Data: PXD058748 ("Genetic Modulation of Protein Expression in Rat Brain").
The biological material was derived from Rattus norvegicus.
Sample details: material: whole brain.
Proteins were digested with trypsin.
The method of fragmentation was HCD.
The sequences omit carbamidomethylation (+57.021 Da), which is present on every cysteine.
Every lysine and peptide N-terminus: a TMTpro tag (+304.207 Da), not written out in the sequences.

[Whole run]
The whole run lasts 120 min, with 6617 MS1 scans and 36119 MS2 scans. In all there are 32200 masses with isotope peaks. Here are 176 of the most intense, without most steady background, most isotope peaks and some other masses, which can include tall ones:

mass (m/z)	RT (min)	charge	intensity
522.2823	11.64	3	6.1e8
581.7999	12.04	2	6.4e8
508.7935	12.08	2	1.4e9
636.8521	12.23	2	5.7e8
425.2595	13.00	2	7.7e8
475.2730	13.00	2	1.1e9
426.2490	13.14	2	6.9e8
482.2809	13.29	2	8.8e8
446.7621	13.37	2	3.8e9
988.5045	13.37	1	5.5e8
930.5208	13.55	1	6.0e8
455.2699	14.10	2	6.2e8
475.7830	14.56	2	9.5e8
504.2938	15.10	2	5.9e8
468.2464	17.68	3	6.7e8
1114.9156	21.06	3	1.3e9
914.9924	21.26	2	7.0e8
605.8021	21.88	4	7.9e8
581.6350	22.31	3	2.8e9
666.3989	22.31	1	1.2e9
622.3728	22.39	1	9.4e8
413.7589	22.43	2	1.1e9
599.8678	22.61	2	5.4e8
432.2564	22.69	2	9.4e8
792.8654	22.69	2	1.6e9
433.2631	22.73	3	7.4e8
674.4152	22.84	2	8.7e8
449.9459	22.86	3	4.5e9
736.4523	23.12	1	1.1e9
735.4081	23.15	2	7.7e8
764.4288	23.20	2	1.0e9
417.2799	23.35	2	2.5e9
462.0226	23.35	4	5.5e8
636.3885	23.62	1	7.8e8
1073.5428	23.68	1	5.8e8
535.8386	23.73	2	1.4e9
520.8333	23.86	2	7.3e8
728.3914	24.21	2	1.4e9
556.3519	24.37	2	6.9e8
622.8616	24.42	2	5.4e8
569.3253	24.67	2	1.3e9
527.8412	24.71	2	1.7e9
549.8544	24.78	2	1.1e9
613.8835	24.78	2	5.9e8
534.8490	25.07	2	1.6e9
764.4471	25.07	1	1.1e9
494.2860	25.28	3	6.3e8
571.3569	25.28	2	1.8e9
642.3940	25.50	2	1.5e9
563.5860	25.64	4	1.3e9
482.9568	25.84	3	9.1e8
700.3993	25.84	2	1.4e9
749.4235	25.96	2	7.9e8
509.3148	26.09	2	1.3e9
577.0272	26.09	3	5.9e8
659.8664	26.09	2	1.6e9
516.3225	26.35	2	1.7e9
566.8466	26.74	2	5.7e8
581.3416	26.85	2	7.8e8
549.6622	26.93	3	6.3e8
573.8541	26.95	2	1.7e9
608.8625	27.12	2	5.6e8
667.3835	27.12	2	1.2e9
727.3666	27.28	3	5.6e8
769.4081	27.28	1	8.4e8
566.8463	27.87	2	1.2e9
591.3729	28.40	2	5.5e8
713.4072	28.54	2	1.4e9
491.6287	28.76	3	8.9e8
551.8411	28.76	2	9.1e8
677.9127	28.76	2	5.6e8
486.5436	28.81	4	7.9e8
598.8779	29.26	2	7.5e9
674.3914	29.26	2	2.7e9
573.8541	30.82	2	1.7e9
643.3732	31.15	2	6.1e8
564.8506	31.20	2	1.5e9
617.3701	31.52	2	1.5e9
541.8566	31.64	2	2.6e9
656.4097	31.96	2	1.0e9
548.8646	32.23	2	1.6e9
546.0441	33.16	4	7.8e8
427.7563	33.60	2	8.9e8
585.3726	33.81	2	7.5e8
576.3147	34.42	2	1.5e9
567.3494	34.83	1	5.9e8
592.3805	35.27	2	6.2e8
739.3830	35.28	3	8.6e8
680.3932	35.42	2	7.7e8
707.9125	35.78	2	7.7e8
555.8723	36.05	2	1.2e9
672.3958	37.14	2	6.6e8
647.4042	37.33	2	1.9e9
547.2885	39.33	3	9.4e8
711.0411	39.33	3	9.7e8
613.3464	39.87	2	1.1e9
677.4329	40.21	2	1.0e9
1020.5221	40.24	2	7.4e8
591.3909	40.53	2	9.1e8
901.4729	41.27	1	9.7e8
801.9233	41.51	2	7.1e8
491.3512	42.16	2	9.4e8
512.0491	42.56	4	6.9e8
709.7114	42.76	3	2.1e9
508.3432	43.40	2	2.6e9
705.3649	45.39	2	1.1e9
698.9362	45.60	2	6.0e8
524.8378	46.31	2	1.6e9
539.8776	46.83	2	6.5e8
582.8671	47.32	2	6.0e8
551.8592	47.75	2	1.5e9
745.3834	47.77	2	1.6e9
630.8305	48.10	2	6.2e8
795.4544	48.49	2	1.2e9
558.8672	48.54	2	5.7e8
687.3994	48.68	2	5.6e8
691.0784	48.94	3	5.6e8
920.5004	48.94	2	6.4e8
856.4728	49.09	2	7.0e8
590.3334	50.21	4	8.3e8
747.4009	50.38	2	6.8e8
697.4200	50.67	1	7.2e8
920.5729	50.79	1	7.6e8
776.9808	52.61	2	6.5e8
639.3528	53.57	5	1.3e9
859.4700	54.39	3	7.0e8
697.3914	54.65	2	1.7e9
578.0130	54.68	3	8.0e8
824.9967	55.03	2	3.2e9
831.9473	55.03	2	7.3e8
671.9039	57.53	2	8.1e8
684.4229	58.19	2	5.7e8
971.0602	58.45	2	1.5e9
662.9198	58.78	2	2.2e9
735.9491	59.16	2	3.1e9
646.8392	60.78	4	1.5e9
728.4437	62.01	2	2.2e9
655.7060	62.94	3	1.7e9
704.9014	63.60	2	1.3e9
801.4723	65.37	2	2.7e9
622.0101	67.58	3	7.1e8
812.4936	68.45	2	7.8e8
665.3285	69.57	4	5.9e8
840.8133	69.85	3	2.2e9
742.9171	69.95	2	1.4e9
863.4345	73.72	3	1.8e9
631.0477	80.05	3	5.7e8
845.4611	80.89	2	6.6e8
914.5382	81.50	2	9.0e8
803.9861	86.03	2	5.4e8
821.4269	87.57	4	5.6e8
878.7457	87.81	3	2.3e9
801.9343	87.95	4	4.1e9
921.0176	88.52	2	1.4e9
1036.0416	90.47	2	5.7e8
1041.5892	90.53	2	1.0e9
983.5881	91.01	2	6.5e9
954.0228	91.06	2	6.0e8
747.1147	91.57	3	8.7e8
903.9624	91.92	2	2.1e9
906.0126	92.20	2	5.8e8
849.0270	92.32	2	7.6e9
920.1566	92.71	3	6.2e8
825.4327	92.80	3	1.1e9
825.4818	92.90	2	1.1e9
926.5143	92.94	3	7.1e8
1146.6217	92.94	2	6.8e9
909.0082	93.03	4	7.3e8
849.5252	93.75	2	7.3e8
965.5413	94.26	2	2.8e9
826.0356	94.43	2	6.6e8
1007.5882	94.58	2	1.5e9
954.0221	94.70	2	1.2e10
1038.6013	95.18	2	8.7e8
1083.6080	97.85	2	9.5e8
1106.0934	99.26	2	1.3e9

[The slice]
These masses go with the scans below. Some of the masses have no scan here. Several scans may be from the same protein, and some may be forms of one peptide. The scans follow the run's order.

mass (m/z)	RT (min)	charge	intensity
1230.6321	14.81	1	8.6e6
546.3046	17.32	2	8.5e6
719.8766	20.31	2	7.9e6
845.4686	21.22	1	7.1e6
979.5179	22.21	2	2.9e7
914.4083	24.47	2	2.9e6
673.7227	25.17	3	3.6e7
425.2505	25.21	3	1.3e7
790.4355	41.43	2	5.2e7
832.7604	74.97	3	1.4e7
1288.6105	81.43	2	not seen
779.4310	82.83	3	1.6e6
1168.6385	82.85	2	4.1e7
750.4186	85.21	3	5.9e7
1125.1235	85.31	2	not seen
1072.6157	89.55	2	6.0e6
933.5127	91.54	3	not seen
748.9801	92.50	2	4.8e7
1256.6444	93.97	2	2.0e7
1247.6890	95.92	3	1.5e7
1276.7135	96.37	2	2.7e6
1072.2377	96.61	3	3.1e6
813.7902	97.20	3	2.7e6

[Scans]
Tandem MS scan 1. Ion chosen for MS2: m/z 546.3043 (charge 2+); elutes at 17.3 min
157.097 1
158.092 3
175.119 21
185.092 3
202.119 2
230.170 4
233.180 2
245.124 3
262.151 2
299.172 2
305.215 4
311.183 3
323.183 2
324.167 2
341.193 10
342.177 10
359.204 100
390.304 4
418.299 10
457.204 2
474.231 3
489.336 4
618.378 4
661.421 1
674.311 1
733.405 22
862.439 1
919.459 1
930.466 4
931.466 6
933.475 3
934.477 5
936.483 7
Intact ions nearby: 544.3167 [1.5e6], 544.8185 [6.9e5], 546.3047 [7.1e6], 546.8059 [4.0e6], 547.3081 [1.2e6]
Identified fragments:
175.119,y1 +R
262.151,y2 +S
359.204,y3 +P
474.231,y4 +D
674.311,y6 +AE
418.299,b1 +I
489.336,b2 +A
618.378,b3 +E
733.405,b4 +D
158.092,y1-NH3
245.124,y2-NH3
341.193,y3-H2O
342.177,y3-NH3
457.204,y4-NH3
390.304,a1
157.097,internal PS-CO
185.092,internal PS
305.215,whole tag
Call: IAEDPSR (confidence 0.99)
Protein: Ryanodine receptor 2 (Ryr2, B0LPN4)

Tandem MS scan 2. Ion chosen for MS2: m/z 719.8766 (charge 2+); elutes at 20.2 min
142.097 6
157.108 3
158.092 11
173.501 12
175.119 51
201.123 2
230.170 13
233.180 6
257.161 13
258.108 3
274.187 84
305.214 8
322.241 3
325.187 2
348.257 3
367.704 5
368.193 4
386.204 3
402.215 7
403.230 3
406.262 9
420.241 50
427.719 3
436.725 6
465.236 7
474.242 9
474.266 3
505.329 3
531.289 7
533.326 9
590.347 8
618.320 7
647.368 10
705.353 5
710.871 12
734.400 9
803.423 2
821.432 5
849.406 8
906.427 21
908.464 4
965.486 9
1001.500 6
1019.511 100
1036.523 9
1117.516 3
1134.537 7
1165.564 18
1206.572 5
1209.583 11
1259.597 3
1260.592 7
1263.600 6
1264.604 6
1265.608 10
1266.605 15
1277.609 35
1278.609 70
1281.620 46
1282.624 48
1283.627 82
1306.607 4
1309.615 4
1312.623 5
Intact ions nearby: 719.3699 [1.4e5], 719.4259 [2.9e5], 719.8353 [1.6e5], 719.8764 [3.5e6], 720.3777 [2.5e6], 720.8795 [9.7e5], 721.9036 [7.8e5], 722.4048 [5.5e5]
Identified fragments:
175.119,y1 +R
274.187,y2 +V
403.230,y3 +E
474.266,y4 +A
531.289,y5 +G
618.320,y6 +S
705.353,y7 +S
849.406,y9 +GS
906.427,y10 +G
1019.511,y11 +L
420.241,b1 +D
533.326,b2 +L
590.347,b3 +G
647.368,b4 +G
734.400,b5 +S
821.432,b6 +S
908.464,b7 +S
965.486,b8 +G
1036.523,b9 +A
1165.564,b10 +E
157.108,y1-H2O
158.092,y1-NH3
257.161,y2-NH3
386.204,y3-NH3
1001.500,y11-H2O
803.423,b6-H2O
505.329,a2
710.871,precursor-H2O^2
258.108,internal GAE
305.214,whole tag
Call: DLGGSSSGAEVR (confidence 0.99)
Protein: LIM domain 7 (Lmo7, A0ABK0LP56)

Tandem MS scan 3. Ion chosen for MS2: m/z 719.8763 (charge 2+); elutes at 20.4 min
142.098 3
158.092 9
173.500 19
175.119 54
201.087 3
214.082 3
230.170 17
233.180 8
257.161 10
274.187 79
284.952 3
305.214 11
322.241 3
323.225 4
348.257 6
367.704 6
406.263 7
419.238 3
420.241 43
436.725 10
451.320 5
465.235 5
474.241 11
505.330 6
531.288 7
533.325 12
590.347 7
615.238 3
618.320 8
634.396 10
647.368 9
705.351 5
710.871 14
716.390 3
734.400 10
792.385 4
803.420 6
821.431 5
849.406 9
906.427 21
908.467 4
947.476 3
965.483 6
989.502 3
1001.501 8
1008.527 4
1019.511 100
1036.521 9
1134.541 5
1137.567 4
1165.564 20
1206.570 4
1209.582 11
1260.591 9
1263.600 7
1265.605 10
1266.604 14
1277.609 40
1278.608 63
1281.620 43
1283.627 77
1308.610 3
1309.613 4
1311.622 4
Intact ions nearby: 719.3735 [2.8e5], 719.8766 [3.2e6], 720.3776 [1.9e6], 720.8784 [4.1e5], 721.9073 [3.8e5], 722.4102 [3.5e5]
The same precursor as scan 2 and at about the same time. The peaks in common include scan 2's y1, y2, y5, y6, y7, y9, y10 and y11.
Identified fragments:
175.119,y1 +R
274.187,y2 +V
531.288,y5 +GAE
618.320,y6 +S
705.351,y7 +S
792.385,y8 +S
849.406,y9 +G
906.427,y10 +G
1019.511,y11 +L
420.241,b1 +D
533.325,b2 +L
590.347,b3 +G
647.368,b4 +G
734.400,b5 +S
821.431,b6 +S
908.467,b7 +S
965.483,b8 +G
1036.521,b9 +A
1165.564,b10 +E
158.092,y1-NH3
257.161,y2-NH3
1001.501,y11-H2O
716.390,b5-H2O
803.420,b6-H2O
947.476,b8-H2O
505.330,a2
1008.527,a9
1137.567,a10
710.871,precursor-H2O^2
201.087,internal AE
305.214,whole tag
Call: DLGGSSSGAEVR (confidence 0.99)
Protein: LIM domain 7 (Lmo7, A0ABK0LP56)

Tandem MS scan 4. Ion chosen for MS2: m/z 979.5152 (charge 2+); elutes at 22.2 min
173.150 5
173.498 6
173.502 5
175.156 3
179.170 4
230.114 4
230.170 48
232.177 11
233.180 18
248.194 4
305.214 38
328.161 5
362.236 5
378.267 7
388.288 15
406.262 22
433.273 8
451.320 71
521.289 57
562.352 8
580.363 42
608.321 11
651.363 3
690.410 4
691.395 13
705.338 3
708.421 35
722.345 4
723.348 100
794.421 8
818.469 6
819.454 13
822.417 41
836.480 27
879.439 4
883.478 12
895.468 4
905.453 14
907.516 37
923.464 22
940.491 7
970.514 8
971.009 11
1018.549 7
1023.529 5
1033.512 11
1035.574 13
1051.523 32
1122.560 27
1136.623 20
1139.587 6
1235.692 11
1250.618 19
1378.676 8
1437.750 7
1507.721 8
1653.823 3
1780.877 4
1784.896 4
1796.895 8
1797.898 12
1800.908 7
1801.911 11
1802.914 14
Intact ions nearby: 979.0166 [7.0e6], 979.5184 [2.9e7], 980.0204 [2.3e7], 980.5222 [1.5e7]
Identified fragments:
451.320,y1 +K
580.363,y2 +E
708.421,y3 +Q
836.480,y4 +Q
907.516,y5 +A
1035.574,y6 +Q
1136.623,y7 +T
1235.692,y8 +V
1437.750,y10 +SD
406.262,b1 +T
521.289,b2 +D
608.321,b3 +S
723.348,b4 +D
822.417,b5 +V
923.464,b6 +T
1051.523,b7 +Q
1122.560,b8 +A
1250.618,b9 +Q
1378.676,b10 +Q
1507.721,b11 +E
562.352,y2-H2O
690.410,y3-H2O
691.395,y3-NH3
818.469,y4-H2O
819.454,y4-NH3
1018.549,y6-NH3
705.338,b4-H2O
905.453,b6-H2O
1033.512,b7-H2O
378.267,a1
794.421,a5
895.468,a6
1023.529,a7
970.514,precursor-H2O^2
971.009,precursor-NH3^2
230.114,internal TQ
328.161,internal QAQ
305.214,whole tag
Call: TDSDVTQAQQEK (confidence 0.99)
Protein: Angel homolog 2 (Angel2, F1LT13)

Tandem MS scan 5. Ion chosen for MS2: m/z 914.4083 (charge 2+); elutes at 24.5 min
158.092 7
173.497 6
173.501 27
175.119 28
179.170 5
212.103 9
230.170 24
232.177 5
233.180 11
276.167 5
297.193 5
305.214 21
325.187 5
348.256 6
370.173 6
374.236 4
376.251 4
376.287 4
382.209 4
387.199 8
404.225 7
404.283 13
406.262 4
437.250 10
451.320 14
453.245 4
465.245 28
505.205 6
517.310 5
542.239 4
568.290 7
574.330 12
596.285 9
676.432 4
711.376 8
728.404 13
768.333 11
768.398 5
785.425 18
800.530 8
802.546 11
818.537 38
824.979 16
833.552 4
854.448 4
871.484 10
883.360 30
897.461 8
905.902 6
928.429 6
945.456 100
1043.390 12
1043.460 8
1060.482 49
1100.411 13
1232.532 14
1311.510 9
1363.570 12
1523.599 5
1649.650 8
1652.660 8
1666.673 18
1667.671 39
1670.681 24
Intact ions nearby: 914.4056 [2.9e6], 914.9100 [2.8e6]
Identified fragments:
175.119,y1 +R
276.167,y2 +T
404.225,y3 +Q
517.310,y4 +I
574.330,y5 +G
728.404,y7 +PG
785.425,y8 +G
945.456,y9 +C
1060.482,y10 +D
1232.532,y12 +GD
1363.570,y13 +M
465.245,b1 +C
596.285,b2 +M
768.333,b4 +GD
883.360,b5 +D
1043.390,b6 +C
1100.411,b7 +G
1311.510,b10 +PGG
158.092,y1-NH3
387.199,y3-NH3
711.376,y7-NH3
768.398,y8-NH3
928.429,y9-NH3
1043.460,y10-NH3
437.250,a1
568.290,a2
905.902,precursor-NH3^2
212.103,internal GPG
325.187,internal PGGI
453.245,internal PGGIQ
305.214,whole tag
Call: CMGDDCGPGGIQTR (confidence 0.99)
Protein: Thrombospondin type-1 domain-containing protein 7A (Thsd7a, F1MA97)

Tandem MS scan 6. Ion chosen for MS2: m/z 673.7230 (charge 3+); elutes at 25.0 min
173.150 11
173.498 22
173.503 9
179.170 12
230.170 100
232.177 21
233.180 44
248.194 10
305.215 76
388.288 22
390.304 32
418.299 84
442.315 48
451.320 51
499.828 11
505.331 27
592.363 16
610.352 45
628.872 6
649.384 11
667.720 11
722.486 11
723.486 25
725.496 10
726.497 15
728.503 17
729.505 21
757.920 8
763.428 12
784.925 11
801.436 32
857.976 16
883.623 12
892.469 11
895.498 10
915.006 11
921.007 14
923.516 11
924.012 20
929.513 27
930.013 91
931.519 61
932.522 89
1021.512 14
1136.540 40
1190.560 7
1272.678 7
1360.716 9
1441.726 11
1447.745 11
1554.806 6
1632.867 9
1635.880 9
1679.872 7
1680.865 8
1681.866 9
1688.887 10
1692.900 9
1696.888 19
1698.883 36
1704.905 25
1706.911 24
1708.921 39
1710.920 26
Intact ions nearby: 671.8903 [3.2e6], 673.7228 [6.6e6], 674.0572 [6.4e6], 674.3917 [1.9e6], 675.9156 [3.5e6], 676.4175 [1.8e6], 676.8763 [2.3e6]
Identified fragments:
451.320,y1 +K
883.623,y2 +K
442.315,y2^2
499.828,y3^2 +D
628.872,y5^2 +EE
757.920,y8^2 +SGN
801.436,y9^2 +S
418.299,b1 +L
505.331,b2 +S
592.363,b3 +S
649.384,b4 +G
763.428,b5 +N
892.469,b6 +E
1021.512,b7 +E
1136.540,b8 +D
784.925,b9^2 +K
390.304,a1
667.720,precursor-H2O^3
305.215,whole tag
Call: LSSGNEEDKK (confidence 0.99)
Protein: Cysteine and histidine-rich domain-containing protein 1 (Chordc1, D4A4T9)

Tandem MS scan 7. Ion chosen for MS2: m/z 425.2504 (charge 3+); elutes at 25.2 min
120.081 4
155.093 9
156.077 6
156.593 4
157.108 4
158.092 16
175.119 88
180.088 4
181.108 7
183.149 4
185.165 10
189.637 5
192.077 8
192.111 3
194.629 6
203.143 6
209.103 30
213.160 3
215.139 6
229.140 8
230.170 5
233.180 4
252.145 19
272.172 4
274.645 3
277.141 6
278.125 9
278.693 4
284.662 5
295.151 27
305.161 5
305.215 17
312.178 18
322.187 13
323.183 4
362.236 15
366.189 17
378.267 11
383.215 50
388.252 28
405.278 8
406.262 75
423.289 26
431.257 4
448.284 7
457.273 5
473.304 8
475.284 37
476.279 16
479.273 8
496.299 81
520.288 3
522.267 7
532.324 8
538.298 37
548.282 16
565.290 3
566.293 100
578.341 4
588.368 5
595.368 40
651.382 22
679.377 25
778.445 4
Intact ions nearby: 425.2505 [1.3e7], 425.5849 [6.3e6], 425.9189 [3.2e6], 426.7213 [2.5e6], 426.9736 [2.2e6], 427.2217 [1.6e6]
Identified fragments:
175.119,y1 +R
312.178,y2 +H
156.593,y2^2
383.215,y3 +A
192.111,y3^2
496.299,y4 +I
595.368,y5 +V
406.262,b1 +T
566.293,b2 +C
679.377,b3 +I
778.445,b4 +V
157.108,y1-H2O
158.092,y1-NH3
295.151,y2-NH3
366.189,y3-NH3
479.273,y4-NH3
578.341,y5-NH3
548.282,b2-H2O
378.267,a1
538.298,a2
651.382,a3
181.108,internal AH-CO
185.165,internal IV-CO
209.103,internal AH
213.160,internal IV
322.187,internal IAH
305.215,whole tag
Call: TCIVIAHR (confidence 0.99)
Protein: P-type phospholipid transporter (Abcb1a, A0A9K3Y745) (or a close relative)

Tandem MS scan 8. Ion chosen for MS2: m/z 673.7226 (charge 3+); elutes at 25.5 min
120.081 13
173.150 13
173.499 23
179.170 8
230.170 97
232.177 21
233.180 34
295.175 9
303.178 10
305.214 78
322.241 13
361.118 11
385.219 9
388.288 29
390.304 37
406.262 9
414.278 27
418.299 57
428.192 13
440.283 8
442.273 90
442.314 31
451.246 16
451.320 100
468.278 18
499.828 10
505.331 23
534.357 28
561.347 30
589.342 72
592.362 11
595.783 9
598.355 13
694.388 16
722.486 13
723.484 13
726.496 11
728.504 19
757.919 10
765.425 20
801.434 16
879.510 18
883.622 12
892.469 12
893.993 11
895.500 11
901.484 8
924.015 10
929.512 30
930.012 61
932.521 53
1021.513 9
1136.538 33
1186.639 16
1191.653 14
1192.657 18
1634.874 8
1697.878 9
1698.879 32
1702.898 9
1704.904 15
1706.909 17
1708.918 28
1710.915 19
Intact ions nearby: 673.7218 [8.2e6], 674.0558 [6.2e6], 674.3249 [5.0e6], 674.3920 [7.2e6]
Same precursor as scan 6. The peaks in common include scan 6's b7, b8, y1, y2, y2^2, y3^2, y8^2 and y9^2.
Identified fragments:
451.320,y1 +K
883.622,y2 +K
442.314,y2^2
499.828,y3^2 +D
757.919,y8^2
801.434,y9^2 +S
418.299,b1 +L
505.331,b2 +S
592.362,b3 +S
892.469,b6 +GNE
1021.513,b7 +E
1136.538,b8 +D
390.304,a1
305.214,whole tag
Call: LSSGNEEDKK (confidence 0.99)
Protein: Cysteine and histidine-rich domain-containing protein 1 (Chordc1, D4A4T9)

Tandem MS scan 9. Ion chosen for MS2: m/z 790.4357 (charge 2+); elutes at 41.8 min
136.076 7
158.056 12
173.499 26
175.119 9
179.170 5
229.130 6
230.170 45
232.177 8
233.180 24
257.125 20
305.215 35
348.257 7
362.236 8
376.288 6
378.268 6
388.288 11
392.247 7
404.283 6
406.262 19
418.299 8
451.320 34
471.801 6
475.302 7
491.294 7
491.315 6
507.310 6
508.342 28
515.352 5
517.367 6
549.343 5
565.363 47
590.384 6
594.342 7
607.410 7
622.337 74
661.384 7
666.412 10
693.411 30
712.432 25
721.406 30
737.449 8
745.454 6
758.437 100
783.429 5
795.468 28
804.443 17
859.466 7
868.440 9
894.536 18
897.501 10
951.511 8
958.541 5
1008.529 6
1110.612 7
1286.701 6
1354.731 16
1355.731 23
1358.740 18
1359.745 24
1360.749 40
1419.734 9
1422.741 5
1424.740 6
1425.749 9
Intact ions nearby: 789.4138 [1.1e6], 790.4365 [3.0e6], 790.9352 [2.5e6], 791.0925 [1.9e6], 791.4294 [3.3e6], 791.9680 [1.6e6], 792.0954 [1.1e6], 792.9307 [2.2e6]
Identified fragments:
451.320,y1 +K
508.342,y2 +G
565.363,y3 +G
712.432,y4 +F
859.466,y5 +M(+15.99)
958.541,y6 +V
406.262,b1 +T
507.310,b2 +T
622.337,b3 +D
721.406,b4 +V
868.440,b5 +M(+15.99)
491.315,y2-NH3
795.468,y5-CH4SO
894.536,y6-CH4SO
1110.612,y8-CH4SO
804.443,b5-CH4SO
951.511,b6-CH4SO
1008.529,b7-CH4SO
378.268,a1
594.342,a3
693.411,a4
758.437,precursor-CH4SO^2
305.215,whole tag
Call: TTDVM(+15.99)FGGK (confidence 0.99)
Protein: Adenosylhomocysteinase-like 1 (Ahcyl1, A0A8L2UQN5)

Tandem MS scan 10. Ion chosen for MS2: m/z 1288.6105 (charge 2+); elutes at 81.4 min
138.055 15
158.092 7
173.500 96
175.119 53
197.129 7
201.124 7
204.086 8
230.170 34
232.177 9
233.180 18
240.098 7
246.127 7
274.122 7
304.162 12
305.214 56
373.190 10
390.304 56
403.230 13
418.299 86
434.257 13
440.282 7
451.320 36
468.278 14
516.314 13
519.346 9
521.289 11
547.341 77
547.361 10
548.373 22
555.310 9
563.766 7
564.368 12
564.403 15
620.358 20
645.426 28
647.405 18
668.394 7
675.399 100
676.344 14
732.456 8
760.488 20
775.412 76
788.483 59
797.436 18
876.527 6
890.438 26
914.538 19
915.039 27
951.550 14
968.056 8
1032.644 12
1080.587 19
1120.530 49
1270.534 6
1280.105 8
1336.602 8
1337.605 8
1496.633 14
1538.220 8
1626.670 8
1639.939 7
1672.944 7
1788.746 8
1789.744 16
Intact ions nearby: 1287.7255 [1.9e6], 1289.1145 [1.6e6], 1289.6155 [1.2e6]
Identified fragments:
175.119,y1 +R
304.162,y2 +E
403.230,y3 +V
516.314,y4 +I
676.344,y5 +C
775.412,y6 +V
890.438,y7 +D
1120.530,y9 +TE
1336.602,y11 +TD
1496.633,y12 +C
1788.746,y14 +YE
418.299,b1 +L
547.341,b2 +E
675.399,b3 +Q
788.483,b4 +I
951.550,b5 +Y
1080.587,b6 +E
158.092,y1-NH3
390.304,a1
519.346,a2
647.405,a3
760.488,a4
1280.105,precursor-NH3^2
246.127,internal CI-CO
274.122,internal CI
373.190,internal VCI
305.214,whole tag
1337.605,y11 isotope
1789.744,y14 isotope
Call: LEQIYECTDTEDVCIVER (confidence 0.99)
Protein: WD repeat domain phosphoinositide-interacting protein 2 (Wipi2, Q6AY57)

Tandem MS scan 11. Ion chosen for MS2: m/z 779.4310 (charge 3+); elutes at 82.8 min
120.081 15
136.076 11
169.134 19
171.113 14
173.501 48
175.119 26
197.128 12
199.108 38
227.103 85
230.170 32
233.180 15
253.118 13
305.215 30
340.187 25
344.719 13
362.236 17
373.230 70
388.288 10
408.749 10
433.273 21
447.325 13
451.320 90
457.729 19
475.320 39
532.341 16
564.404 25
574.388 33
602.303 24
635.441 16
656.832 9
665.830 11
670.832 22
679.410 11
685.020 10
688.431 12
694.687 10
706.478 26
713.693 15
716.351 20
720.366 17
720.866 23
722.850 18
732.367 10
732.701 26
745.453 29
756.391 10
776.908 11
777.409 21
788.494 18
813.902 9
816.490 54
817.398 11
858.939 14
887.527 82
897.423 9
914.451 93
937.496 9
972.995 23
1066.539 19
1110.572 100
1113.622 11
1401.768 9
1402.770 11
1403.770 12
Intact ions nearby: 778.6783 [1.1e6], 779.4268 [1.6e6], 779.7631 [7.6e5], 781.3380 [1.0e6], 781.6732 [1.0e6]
Identified fragments:
175.119,y1 +R
602.303,y6
716.351,y8 +GG
817.398,y9 +T
914.451,y10 +P
457.729,y10^2
1110.572,y12 +PV
362.236,b1 +G
475.320,b2 +I
574.388,b3 +V
688.431,b4 +N
745.453,b5 +G
816.490,b6 +A
887.527,b7 +A
1113.622,b9 +PE
897.423,y10-NH3
447.325,a2
788.494,a6
340.187,internal PEL
305.215,whole tag
Call: GIVNGAAPELPVPTGGPMAGAR (confidence 0.99)
Protein: V-type proton ATPase subunit B, brain isoform (Atp6v1b2, P62815)

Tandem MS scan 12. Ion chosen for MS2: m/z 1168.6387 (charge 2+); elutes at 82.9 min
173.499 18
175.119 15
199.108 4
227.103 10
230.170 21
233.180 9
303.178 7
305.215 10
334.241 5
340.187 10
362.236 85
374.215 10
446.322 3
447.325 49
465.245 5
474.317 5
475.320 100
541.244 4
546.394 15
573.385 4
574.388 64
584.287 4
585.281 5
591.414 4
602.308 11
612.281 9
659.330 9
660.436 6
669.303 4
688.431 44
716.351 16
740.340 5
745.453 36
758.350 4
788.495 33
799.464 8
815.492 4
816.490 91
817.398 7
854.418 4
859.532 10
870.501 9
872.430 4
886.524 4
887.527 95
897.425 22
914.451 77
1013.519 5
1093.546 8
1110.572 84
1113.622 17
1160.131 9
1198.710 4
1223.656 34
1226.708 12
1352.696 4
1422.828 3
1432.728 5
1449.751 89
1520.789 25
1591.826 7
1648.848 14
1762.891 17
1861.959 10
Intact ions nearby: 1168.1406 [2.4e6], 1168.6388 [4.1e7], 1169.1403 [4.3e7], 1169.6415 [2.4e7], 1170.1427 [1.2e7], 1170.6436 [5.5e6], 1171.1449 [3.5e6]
The same neutral mass as scan 11, in a different charge state and at about the same time. Recurring here: scan 11's b7, b9, y1, y6, y8, y9, y10 and y12.
Identified fragments:
175.119,y1 +R
303.178,y3 +GA
374.215,y4 +A
602.308,y6 +PM
659.330,y7 +G
716.351,y8 +G
817.398,y9 +T
914.451,y10 +P
1013.519,y11 +V
1110.572,y12 +P
1223.656,y13 +L
1352.696,y14 +E
1449.751,y15 +P
1520.789,y16 +A
1591.826,y17 +A
1648.848,y18 +G
1762.891,y19 +N
1861.959,y20 +V
362.236,b1 +G
475.320,b2 +I
574.388,b3 +V
688.431,b4 +N
745.453,b5 +G
816.490,b6 +A
887.527,b7 +A
1113.622,b9 +PE
1226.708,b10 +L
1422.828,b12 +PV
585.281,y6-NH3
897.425,y10-NH3
1093.546,y12-NH3
1432.728,y15-NH3
799.464,b6-NH3
870.501,b7-NH3
334.241,a1
447.325,a2
546.394,a3
660.436,a4
788.495,a6
859.532,a7
1198.710,a10
1160.131,precursor-NH3^2
199.108,internal PT
227.103,internal PE
340.187,internal PEL
541.244,internal PTGGPM
305.215,whole tag
Call: GIVNGAAPELPVPTGGPMAGAR (confidence 0.99)
Protein: V-type proton ATPase subunit B, brain isoform (Atp6v1b2, P62815)

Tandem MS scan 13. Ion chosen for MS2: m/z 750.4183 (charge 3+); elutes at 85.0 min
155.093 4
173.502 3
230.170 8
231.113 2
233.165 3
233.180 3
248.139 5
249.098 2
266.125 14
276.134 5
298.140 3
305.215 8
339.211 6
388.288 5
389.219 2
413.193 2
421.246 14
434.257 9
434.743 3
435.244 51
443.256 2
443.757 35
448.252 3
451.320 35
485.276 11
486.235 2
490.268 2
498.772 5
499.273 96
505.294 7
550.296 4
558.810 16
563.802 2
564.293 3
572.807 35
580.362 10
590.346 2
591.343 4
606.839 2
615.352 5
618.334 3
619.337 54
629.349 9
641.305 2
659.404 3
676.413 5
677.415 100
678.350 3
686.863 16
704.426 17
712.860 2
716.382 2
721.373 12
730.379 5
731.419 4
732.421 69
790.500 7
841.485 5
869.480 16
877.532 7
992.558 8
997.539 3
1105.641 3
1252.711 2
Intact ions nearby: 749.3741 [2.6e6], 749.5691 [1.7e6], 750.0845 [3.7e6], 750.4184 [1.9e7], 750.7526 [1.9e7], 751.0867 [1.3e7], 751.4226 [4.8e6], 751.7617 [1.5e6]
Identified fragments:
451.320,y1 +K
580.362,y2 +E
677.415,y3 +P
339.211,y3^2
790.500,y4 +L
877.532,y5 +S
992.558,y6 +D
1105.641,y7 +I
1252.711,y8 +F
434.257,b1 +E
505.294,b2 +A
619.337,b3 +N
732.421,b4 +I
869.480,b5 +H
435.244,b5^2
997.539,b6 +Q
499.273,b6^2
572.807,b7^2 +F
629.349,b8^2 +I
686.863,b9^2 +D
730.379,b10^2 +S
659.404,y3-H2O
490.268,b6-H2O^2
563.802,b7-H2O^2
564.293,b7-NH3^2
678.350,b9-NH3^2
721.373,b10-H2O^2
591.343,a3
704.426,a4
841.485,a5
248.139,internal QF-CO
266.125,internal HQ
276.134,internal QF
389.219,internal QFI
413.193,internal HQF
305.215,whole tag
Call: EANIHQFIDSLPEK (confidence 0.99)
Protein: P-type phospholipid transporter (Abcb1a, A0A9K3Y745)

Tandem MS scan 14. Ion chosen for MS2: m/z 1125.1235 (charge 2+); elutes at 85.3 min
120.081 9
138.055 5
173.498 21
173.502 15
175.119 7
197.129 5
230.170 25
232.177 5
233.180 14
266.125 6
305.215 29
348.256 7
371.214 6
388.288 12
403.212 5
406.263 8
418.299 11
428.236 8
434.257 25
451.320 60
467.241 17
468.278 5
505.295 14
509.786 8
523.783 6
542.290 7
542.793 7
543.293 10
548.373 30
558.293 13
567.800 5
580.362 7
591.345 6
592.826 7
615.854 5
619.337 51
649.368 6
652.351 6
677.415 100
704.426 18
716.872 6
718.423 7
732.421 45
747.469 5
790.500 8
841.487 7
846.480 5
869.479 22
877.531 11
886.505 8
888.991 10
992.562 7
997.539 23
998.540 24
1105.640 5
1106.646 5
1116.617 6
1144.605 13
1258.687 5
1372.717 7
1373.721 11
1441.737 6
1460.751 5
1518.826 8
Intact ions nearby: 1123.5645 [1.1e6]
Same neutral mass as scan 13, in a different charge state and at about the same time. The peaks in common include scan 13's b6, y1, y2, y3, y4, y5, y6 and y7.
Identified fragments:
451.320,y1 +K
580.362,y2 +E
677.415,y3 +P
790.500,y4 +L
877.531,y5 +S
992.562,y6 +D
1105.640,y7 +I
434.257,b1 +E
505.295,b2 +A
619.337,b3 +N
732.421,b4 +I
869.479,b5 +H
997.539,b6 +Q
1144.605,b7 +F
1372.717,b9 +ID
1441.737,b10-H2O
406.263,a1
591.345,a3
704.426,a4
841.487,a5
1116.617,precursor-NH3^2
266.125,internal HQ
120.081,Imm-F
305.215,whole tag
998.540,b6 isotope
1106.646,y7 isotope
1373.721,b9 isotope
Call: EANIHQFIDSLPEK (confidence 0.99)
Protein: P-type phospholipid transporter (Abcb1a, A0A9K3Y745)

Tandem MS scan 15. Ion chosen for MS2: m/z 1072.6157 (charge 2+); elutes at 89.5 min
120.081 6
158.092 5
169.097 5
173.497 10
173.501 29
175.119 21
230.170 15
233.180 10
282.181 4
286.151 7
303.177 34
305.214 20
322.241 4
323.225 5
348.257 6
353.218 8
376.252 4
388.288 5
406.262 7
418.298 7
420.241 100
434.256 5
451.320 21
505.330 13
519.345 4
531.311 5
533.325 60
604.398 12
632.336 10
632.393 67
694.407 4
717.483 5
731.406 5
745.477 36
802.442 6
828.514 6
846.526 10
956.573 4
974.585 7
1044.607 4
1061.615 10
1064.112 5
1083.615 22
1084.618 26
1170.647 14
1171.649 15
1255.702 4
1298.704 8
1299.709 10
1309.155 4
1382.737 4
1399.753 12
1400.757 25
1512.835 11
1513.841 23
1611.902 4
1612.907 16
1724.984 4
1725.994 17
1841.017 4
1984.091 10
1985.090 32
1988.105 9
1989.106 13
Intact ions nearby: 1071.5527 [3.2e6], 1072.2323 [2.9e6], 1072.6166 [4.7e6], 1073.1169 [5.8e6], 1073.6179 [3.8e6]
Identified fragments:
175.119,y1 +R
303.177,y2 +Q
632.336,y5 +SLE
731.406,y6 +V
802.442,y7 +A
1083.615,y10 +PAL
1170.647,y11 +S
1298.704,y12 +Q
1399.753,y13 +T
1512.835,y14 +L
1611.902,y15 +V
1724.984,y16 +I
420.241,b1 +D
533.325,b2 +I
632.393,b3 +V
745.477,b4 +L
846.526,b5 +T
974.585,b6 +Q
1061.615,b7 +S
158.092,y1-NH3
286.151,y2-NH3
1382.737,y13-NH3
828.514,b5-H2O
956.573,b6-H2O
505.330,a2
604.398,a3
717.483,a4
1064.112,precursor-NH3^2
169.097,internal PA
282.181,internal PAL
353.218,internal PALA
305.214,whole tag
1084.618,y10 isotope
1171.649,y11 isotope
1299.709,y12 isotope
Call: DIVLTQSPALAVSLEQR (confidence 0.99)
Protein: Immunoglobulin kappa variable like 14 (Igkvl11, F1LUS1)

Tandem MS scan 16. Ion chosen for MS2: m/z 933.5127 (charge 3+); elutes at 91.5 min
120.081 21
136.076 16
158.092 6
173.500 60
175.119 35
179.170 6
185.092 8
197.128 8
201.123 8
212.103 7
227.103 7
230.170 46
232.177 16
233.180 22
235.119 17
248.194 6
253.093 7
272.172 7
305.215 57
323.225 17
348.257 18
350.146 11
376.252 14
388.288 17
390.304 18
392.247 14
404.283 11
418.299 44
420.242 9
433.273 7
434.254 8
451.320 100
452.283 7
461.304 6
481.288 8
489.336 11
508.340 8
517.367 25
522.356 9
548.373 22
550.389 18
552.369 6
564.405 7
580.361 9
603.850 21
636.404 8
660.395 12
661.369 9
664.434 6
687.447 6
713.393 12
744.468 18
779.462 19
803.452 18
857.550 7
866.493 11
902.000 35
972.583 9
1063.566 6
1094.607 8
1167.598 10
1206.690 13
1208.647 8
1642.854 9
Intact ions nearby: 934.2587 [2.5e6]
Identified fragments:
451.320,y1 +K
550.389,y2 +V
687.447,y3 +H
744.468,y4 +G
857.550,y5 +I
972.583,y6 +D
1206.690,y8 +PH
603.850,y8^2
418.299,b1 +I
517.367,b2 +V
664.434,b3 +F
779.462,b4 +D
866.493,b5 +S
1094.607,b7 +ID
1208.647,b8 +N
390.304,a1
350.146,internal PHD
120.081,Imm-F
305.215,whole tag
Call: IVFDSIDNLEAAPHDIGHVK (confidence 0.99)
Protein: N-acetyl-D-glucosamine kinase (Nagk, P81799)

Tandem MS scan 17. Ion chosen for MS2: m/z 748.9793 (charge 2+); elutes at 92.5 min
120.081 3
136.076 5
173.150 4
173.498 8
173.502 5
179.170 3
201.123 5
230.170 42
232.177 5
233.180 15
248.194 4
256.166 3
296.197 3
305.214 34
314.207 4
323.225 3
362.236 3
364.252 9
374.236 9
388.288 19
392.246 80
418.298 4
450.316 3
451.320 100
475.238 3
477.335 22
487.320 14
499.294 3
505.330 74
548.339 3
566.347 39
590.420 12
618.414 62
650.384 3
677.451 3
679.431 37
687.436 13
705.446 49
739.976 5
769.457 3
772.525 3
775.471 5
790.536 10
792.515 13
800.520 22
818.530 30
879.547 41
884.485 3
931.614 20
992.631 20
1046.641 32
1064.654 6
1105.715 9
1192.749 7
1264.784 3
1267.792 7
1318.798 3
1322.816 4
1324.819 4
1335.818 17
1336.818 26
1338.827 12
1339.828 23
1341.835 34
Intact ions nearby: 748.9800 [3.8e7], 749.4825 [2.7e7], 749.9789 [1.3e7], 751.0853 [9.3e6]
Identified fragments:
451.320,y1 +K
566.347,y2 +D
679.431,y3 +L
792.515,y4 +L
879.547,y5 +S
992.631,y6 +I
1105.715,y7 +I
392.246,b1 +S
505.330,b2 +I
618.414,b3 +I
705.446,b4 +S
818.530,b5 +L
931.614,b6 +L
1046.641,b7 +D
548.339,y2-H2O
487.320,b2-H2O
687.436,b4-H2O
800.520,b5-H2O
364.252,a1
477.335,a2
590.420,a3
677.451,a4
790.536,a5
739.976,precursor-H2O^2
201.123,internal IS
296.197,internal IIS-H2O
314.207,internal IIS
305.214,whole tag
Call: SIISLLDK (confidence 0.99)
Protein: Ryanodine receptor 2 (Ryr2, B0LPN4) (or a close relative)

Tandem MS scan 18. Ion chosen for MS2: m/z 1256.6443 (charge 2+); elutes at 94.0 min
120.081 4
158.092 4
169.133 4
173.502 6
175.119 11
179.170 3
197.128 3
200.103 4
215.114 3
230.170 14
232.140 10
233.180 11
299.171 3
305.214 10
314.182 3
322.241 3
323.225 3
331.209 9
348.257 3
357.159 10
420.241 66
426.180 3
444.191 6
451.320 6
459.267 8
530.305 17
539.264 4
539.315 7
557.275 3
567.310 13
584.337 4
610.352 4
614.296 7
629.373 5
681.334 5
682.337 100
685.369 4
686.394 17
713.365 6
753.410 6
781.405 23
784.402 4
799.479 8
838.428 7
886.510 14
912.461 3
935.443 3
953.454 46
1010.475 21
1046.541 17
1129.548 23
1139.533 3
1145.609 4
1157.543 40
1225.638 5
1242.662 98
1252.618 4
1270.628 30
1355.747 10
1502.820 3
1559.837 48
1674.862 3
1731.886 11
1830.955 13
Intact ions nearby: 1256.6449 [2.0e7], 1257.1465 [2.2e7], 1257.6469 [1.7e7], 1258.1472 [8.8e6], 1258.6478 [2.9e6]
Identified fragments:
175.119,y1 +R
232.140,y2 +G
331.209,y3 +V
459.267,y4 +Q
530.305,y5 +A
629.373,y6 +V
686.394,y7 +G
799.479,y8 +L
886.510,y9 +S
1046.541,y10 +C
1145.609,y11 +V
1242.662,y12 +P
1355.747,y13 +I
1502.820,y14 +F
1559.837,y15 +G
1674.862,y16 +D
1731.886,y17 +G
1830.955,y18 +V
420.241,b1 +D
567.310,b2 +F
682.337,b3 +D
781.405,b4 +V
838.428,b5 +G
953.454,b6 +D
1010.475,b7 +G
1157.543,b8 +F
1270.628,b9 +I
158.092,y1-NH3
215.114,y2-NH3
314.182,y3-NH3
1225.638,y12-NH3
935.443,b6-H2O
1139.533,b8-H2O
1252.618,b9-H2O
539.315,a2
753.410,a4
1129.548,a8
169.133,internal PV-CO
197.128,internal PV
200.103,internal AQ
299.171,internal VAQ
357.159,internal PVC
444.191,internal PVCS
557.275,internal PVCSL
614.296,internal PVCSLG
120.081,Imm-F
305.214,whole tag
Call: DFDVGDGFIPVCSLGVAQVGR (confidence 0.99)
Protein: Ryanodine receptor 2 (Ryr2, B0LPN4)

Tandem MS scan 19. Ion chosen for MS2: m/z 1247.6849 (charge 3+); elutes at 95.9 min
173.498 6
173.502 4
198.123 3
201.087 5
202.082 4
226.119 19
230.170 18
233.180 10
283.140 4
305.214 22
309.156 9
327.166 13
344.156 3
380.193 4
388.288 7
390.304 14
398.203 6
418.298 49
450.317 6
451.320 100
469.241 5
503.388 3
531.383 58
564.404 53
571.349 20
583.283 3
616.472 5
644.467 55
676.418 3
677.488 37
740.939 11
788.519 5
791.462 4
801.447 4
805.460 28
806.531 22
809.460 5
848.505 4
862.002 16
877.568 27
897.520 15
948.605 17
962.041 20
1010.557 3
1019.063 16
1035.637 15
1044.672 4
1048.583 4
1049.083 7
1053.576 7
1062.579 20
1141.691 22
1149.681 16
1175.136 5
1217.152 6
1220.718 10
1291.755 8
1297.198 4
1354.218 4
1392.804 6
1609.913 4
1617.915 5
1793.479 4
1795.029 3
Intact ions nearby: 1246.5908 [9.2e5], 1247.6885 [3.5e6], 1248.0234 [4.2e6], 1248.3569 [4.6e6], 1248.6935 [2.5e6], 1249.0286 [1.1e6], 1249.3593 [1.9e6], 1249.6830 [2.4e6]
Identified fragments:
451.320,y1 +K
564.404,y2 +L
677.488,y3 +L
806.531,y4 +E
877.568,y5 +A
948.605,y6 +A
1035.637,y7 +S
1149.681,y8 +N
1220.718,y9 +A
1291.755,y10 +A
1392.804,y11 +T
1617.915,y13 +PQ
809.460,y13^2
418.298,b1 +L
531.383,b2 +L
644.467,b3 +I
1141.691,b7
571.349,b7^2
676.418,b9^2 +PL
740.939,b10^2 +E
1609.913,b11 +E
805.460,b11^2
862.002,b12^2 +I
897.520,b13^2 +A
962.041,b14^2 +E
1019.063,b15^2 +N
1062.579,b16^2 +S
1175.136,b18^2 +PQ
788.519,y4-H2O
1010.557,b15-NH3^2
1053.576,b16-H2O^2
1217.152,b19-NH3^2
390.304,a1
503.388,a2
616.472,a3
198.123,internal PQ-CO
201.087,internal AE
202.082,internal NS
226.119,internal PQ
309.156,internal PQT-H2O
327.166,internal PQT
344.156,internal AANS
398.203,internal PQTA
469.241,internal PQTAA
583.283,internal PQTAAN
305.214,whole tag
Call: LLIPERDPLEEIAENSPQTAANSAAELLK (confidence 0.99)
Protein: Tensin 3 (Tns3, A0A8I6A502)

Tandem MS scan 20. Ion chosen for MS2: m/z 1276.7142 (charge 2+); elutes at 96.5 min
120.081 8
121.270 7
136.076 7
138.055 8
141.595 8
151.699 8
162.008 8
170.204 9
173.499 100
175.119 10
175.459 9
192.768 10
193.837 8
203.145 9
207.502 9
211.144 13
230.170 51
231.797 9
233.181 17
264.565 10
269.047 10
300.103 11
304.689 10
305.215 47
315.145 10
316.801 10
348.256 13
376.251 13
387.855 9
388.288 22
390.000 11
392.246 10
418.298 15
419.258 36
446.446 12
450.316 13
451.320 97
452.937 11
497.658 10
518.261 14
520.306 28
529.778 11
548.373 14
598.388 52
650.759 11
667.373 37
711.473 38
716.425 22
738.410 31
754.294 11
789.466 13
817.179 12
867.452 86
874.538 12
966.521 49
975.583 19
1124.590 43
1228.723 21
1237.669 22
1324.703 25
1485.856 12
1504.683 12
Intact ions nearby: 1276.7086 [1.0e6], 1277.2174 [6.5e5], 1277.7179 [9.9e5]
Identified fragments:
451.320,y1 +K
598.388,y2 +F
711.473,y3 +L
874.538,y4 +Y
975.583,y5 +T
1228.723,y8 +PGV
1485.856,y11 +GLS
419.258,b1 +N
520.306,b2 +T
667.373,b3 +F
738.410,b4 +A
867.452,b5 +E
966.521,b6 +V
1124.590,b8 +TG
1237.669,b9 +L
1324.703,b10 +S
518.261,internal PGVTY
120.081,Imm-F
136.076,Imm-Y
305.215,whole tag
Call: NTFAEVTGLSPGVTYLFK (confidence 0.99)
Protein: Fibronectin (Fn1, P04937)

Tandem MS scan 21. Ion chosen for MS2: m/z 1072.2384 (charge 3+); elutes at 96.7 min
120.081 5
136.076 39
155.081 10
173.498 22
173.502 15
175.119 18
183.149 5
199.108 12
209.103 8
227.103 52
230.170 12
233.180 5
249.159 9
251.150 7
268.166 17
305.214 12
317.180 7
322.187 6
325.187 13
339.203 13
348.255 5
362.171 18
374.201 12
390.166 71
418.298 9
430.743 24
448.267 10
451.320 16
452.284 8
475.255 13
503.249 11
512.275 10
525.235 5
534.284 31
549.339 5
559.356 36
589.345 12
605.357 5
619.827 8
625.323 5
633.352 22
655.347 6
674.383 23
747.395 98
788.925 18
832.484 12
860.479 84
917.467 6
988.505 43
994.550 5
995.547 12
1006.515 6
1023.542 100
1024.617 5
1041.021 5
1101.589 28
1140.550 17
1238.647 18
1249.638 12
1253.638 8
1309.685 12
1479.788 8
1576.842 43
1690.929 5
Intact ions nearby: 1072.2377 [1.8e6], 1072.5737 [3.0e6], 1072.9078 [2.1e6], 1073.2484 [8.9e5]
Identified fragments:
175.119,y1 +R
559.356,y5
674.383,y6 +D
917.467,y8 +QD
988.505,y9 +A
1101.589,y10 +L
1238.647,y11 +H
619.827,y11^2
1309.685,y12 +A
655.347,y12^2
1479.788,y14 +GI
1576.842,y15 +P
788.925,y15^2
534.284,b2 +ND
633.352,b3 +V
747.395,b4 +N
860.479,b5 +I
1023.542,b6 +Y
1249.638,b8 +PE
1006.515,b6-NH3
605.357,a3
832.484,a5
995.547,a6
155.081,internal PG
199.108,internal PE-CO
209.103,internal AH
227.103,internal PE
251.150,internal HL
268.166,internal LPG
322.187,internal IAH
339.203,internal PGIA
390.166,internal YPE
503.249,internal IYPE
589.345,internal PGIAHL
136.076,Imm-Y
305.214,whole tag
Call: NDVNIYPEYILPGIAHLAQDDATIVR (confidence 0.99)
Protein: Phosphoinositide 3-kinase regulatory subunit 4 (Pik3r4, P0C0R5)

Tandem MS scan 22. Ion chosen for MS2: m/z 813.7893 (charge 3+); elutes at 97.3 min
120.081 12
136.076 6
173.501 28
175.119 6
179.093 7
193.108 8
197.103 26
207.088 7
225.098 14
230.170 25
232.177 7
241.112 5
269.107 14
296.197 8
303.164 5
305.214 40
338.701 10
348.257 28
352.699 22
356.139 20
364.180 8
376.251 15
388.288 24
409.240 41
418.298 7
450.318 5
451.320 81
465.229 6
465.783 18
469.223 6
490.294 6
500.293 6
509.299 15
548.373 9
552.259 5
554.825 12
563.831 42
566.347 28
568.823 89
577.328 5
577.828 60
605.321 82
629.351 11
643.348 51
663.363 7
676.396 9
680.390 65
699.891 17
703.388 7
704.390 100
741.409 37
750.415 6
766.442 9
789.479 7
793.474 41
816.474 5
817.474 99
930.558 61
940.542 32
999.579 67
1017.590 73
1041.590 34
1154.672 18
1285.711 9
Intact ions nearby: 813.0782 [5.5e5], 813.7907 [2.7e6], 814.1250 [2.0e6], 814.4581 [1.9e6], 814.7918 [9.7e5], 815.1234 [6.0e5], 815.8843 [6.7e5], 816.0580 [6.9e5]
Identified fragments:
451.320,y1 +K
566.347,y2 +D
680.390,y3 +N
793.474,y4 +L
940.542,y5 +F
1041.590,y6 +T
1154.672,y7 +I
376.251,b1 +A
490.294,b2 +N
605.321,b3 +D
704.390,b4 +V
817.474,b5 +L
930.558,b6 +L
1017.590,b7 +S
577.828,b8^2 +H
643.348,b9^2 +M
699.891,b10^2 +I
750.415,b11^2 +T
663.363,y3-NH3
999.579,b7-H2O
568.823,b8-H2O^2
741.409,b11-H2O^2
348.257,a1
577.328,a3
676.396,a4
789.479,a5
197.103,internal SH-CO
207.088,internal SH-H2O
225.098,internal SH
241.112,internal HM-CO
269.107,internal HM
356.139,internal SHM
469.223,internal LSHM
120.081,Imm-F
305.214,whole tag
Call: ANDVLLSHMITFLNDK (confidence 0.99)
Protein: Phosphoinositide 3-kinase regulatory subunit 4 (Pik3r4, P0C0R5)

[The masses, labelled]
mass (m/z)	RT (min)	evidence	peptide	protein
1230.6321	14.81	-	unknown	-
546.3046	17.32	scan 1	IAEDPSR	Ryr2
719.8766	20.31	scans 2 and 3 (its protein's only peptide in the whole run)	DLGGSSSGAEVR	Lmo7 (rests on one peptide)
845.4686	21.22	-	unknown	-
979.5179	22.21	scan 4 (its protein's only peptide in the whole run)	TDSDVTQAQQEK	Angel2 (rests on one peptide)
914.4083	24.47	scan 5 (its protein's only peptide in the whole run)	CMGDDCGPGGIQTR	Thsd7a (rests on one peptide)
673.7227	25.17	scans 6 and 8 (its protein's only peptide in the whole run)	LSSGNEEDKK	Chordc1 (rests on one peptide)
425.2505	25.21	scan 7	TCIVIAHR	Abcb1a (or a close relative)
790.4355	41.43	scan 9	TTDVM(+15.99)FGGK	Ahcyl1
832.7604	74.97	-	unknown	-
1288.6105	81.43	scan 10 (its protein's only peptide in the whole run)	LEQIYECTDTEDVCIVER	Wipi2 (rests on one peptide)
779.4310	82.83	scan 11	GIVNGAAPELPVPTGGPMAGAR	Atp6v1b2
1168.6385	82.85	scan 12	GIVNGAAPELPVPTGGPMAGAR	Atp6v1b2
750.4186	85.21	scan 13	EANIHQFIDSLPEK	Abcb1a
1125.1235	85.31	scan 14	EANIHQFIDSLPEK	Abcb1a
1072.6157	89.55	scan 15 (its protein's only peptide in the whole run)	DIVLTQSPALAVSLEQR	Igkvl11 (rests on one peptide)
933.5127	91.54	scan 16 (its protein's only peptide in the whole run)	IVFDSIDNLEAAPHDIGHVK	Nagk (rests on one peptide)
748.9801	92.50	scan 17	SIISLLDK	Ryr2 (or a close relative)
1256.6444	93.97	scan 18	DFDVGDGFIPVCSLGVAQVGR	Ryr2
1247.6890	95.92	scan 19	LLIPERDPLEEIAENSPQTAANSAAELLK	Tns3
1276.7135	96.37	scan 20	NTFAEVTGLSPGVTYLFK	Fn1
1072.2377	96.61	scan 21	NDVNIYPEYILPGIAHLAQDDATIVR	Pik3r4
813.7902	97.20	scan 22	ANDVLLSHMITFLNDK	Pik3r4

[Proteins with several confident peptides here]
- Scans 1, 17 and 18: 3 peptides of Ryanodine receptor 2 (Ryr2, B0LPN4). These scans cover residues 589-596, 1187-1207 and 2345-2351 of its 4955 residues. 1 of the peptides could also come from a close relative.
- Scans 7, 13 and 14: 2 peptides of P-type phospholipid transporter (Abcb1a, A0A9K3Y745). These scans cover residues 1143-1156 and 1218-1225 of its 1272 residues. 1 of the peptides could also come from a close relative.
- Scans 21 and 22: 2 peptides of Phosphoinositide 3-kinase regulatory subunit 4 (Pik3r4, P0C0R5). These scans cover residues 454-479 and 573-588 of its 1358 residues.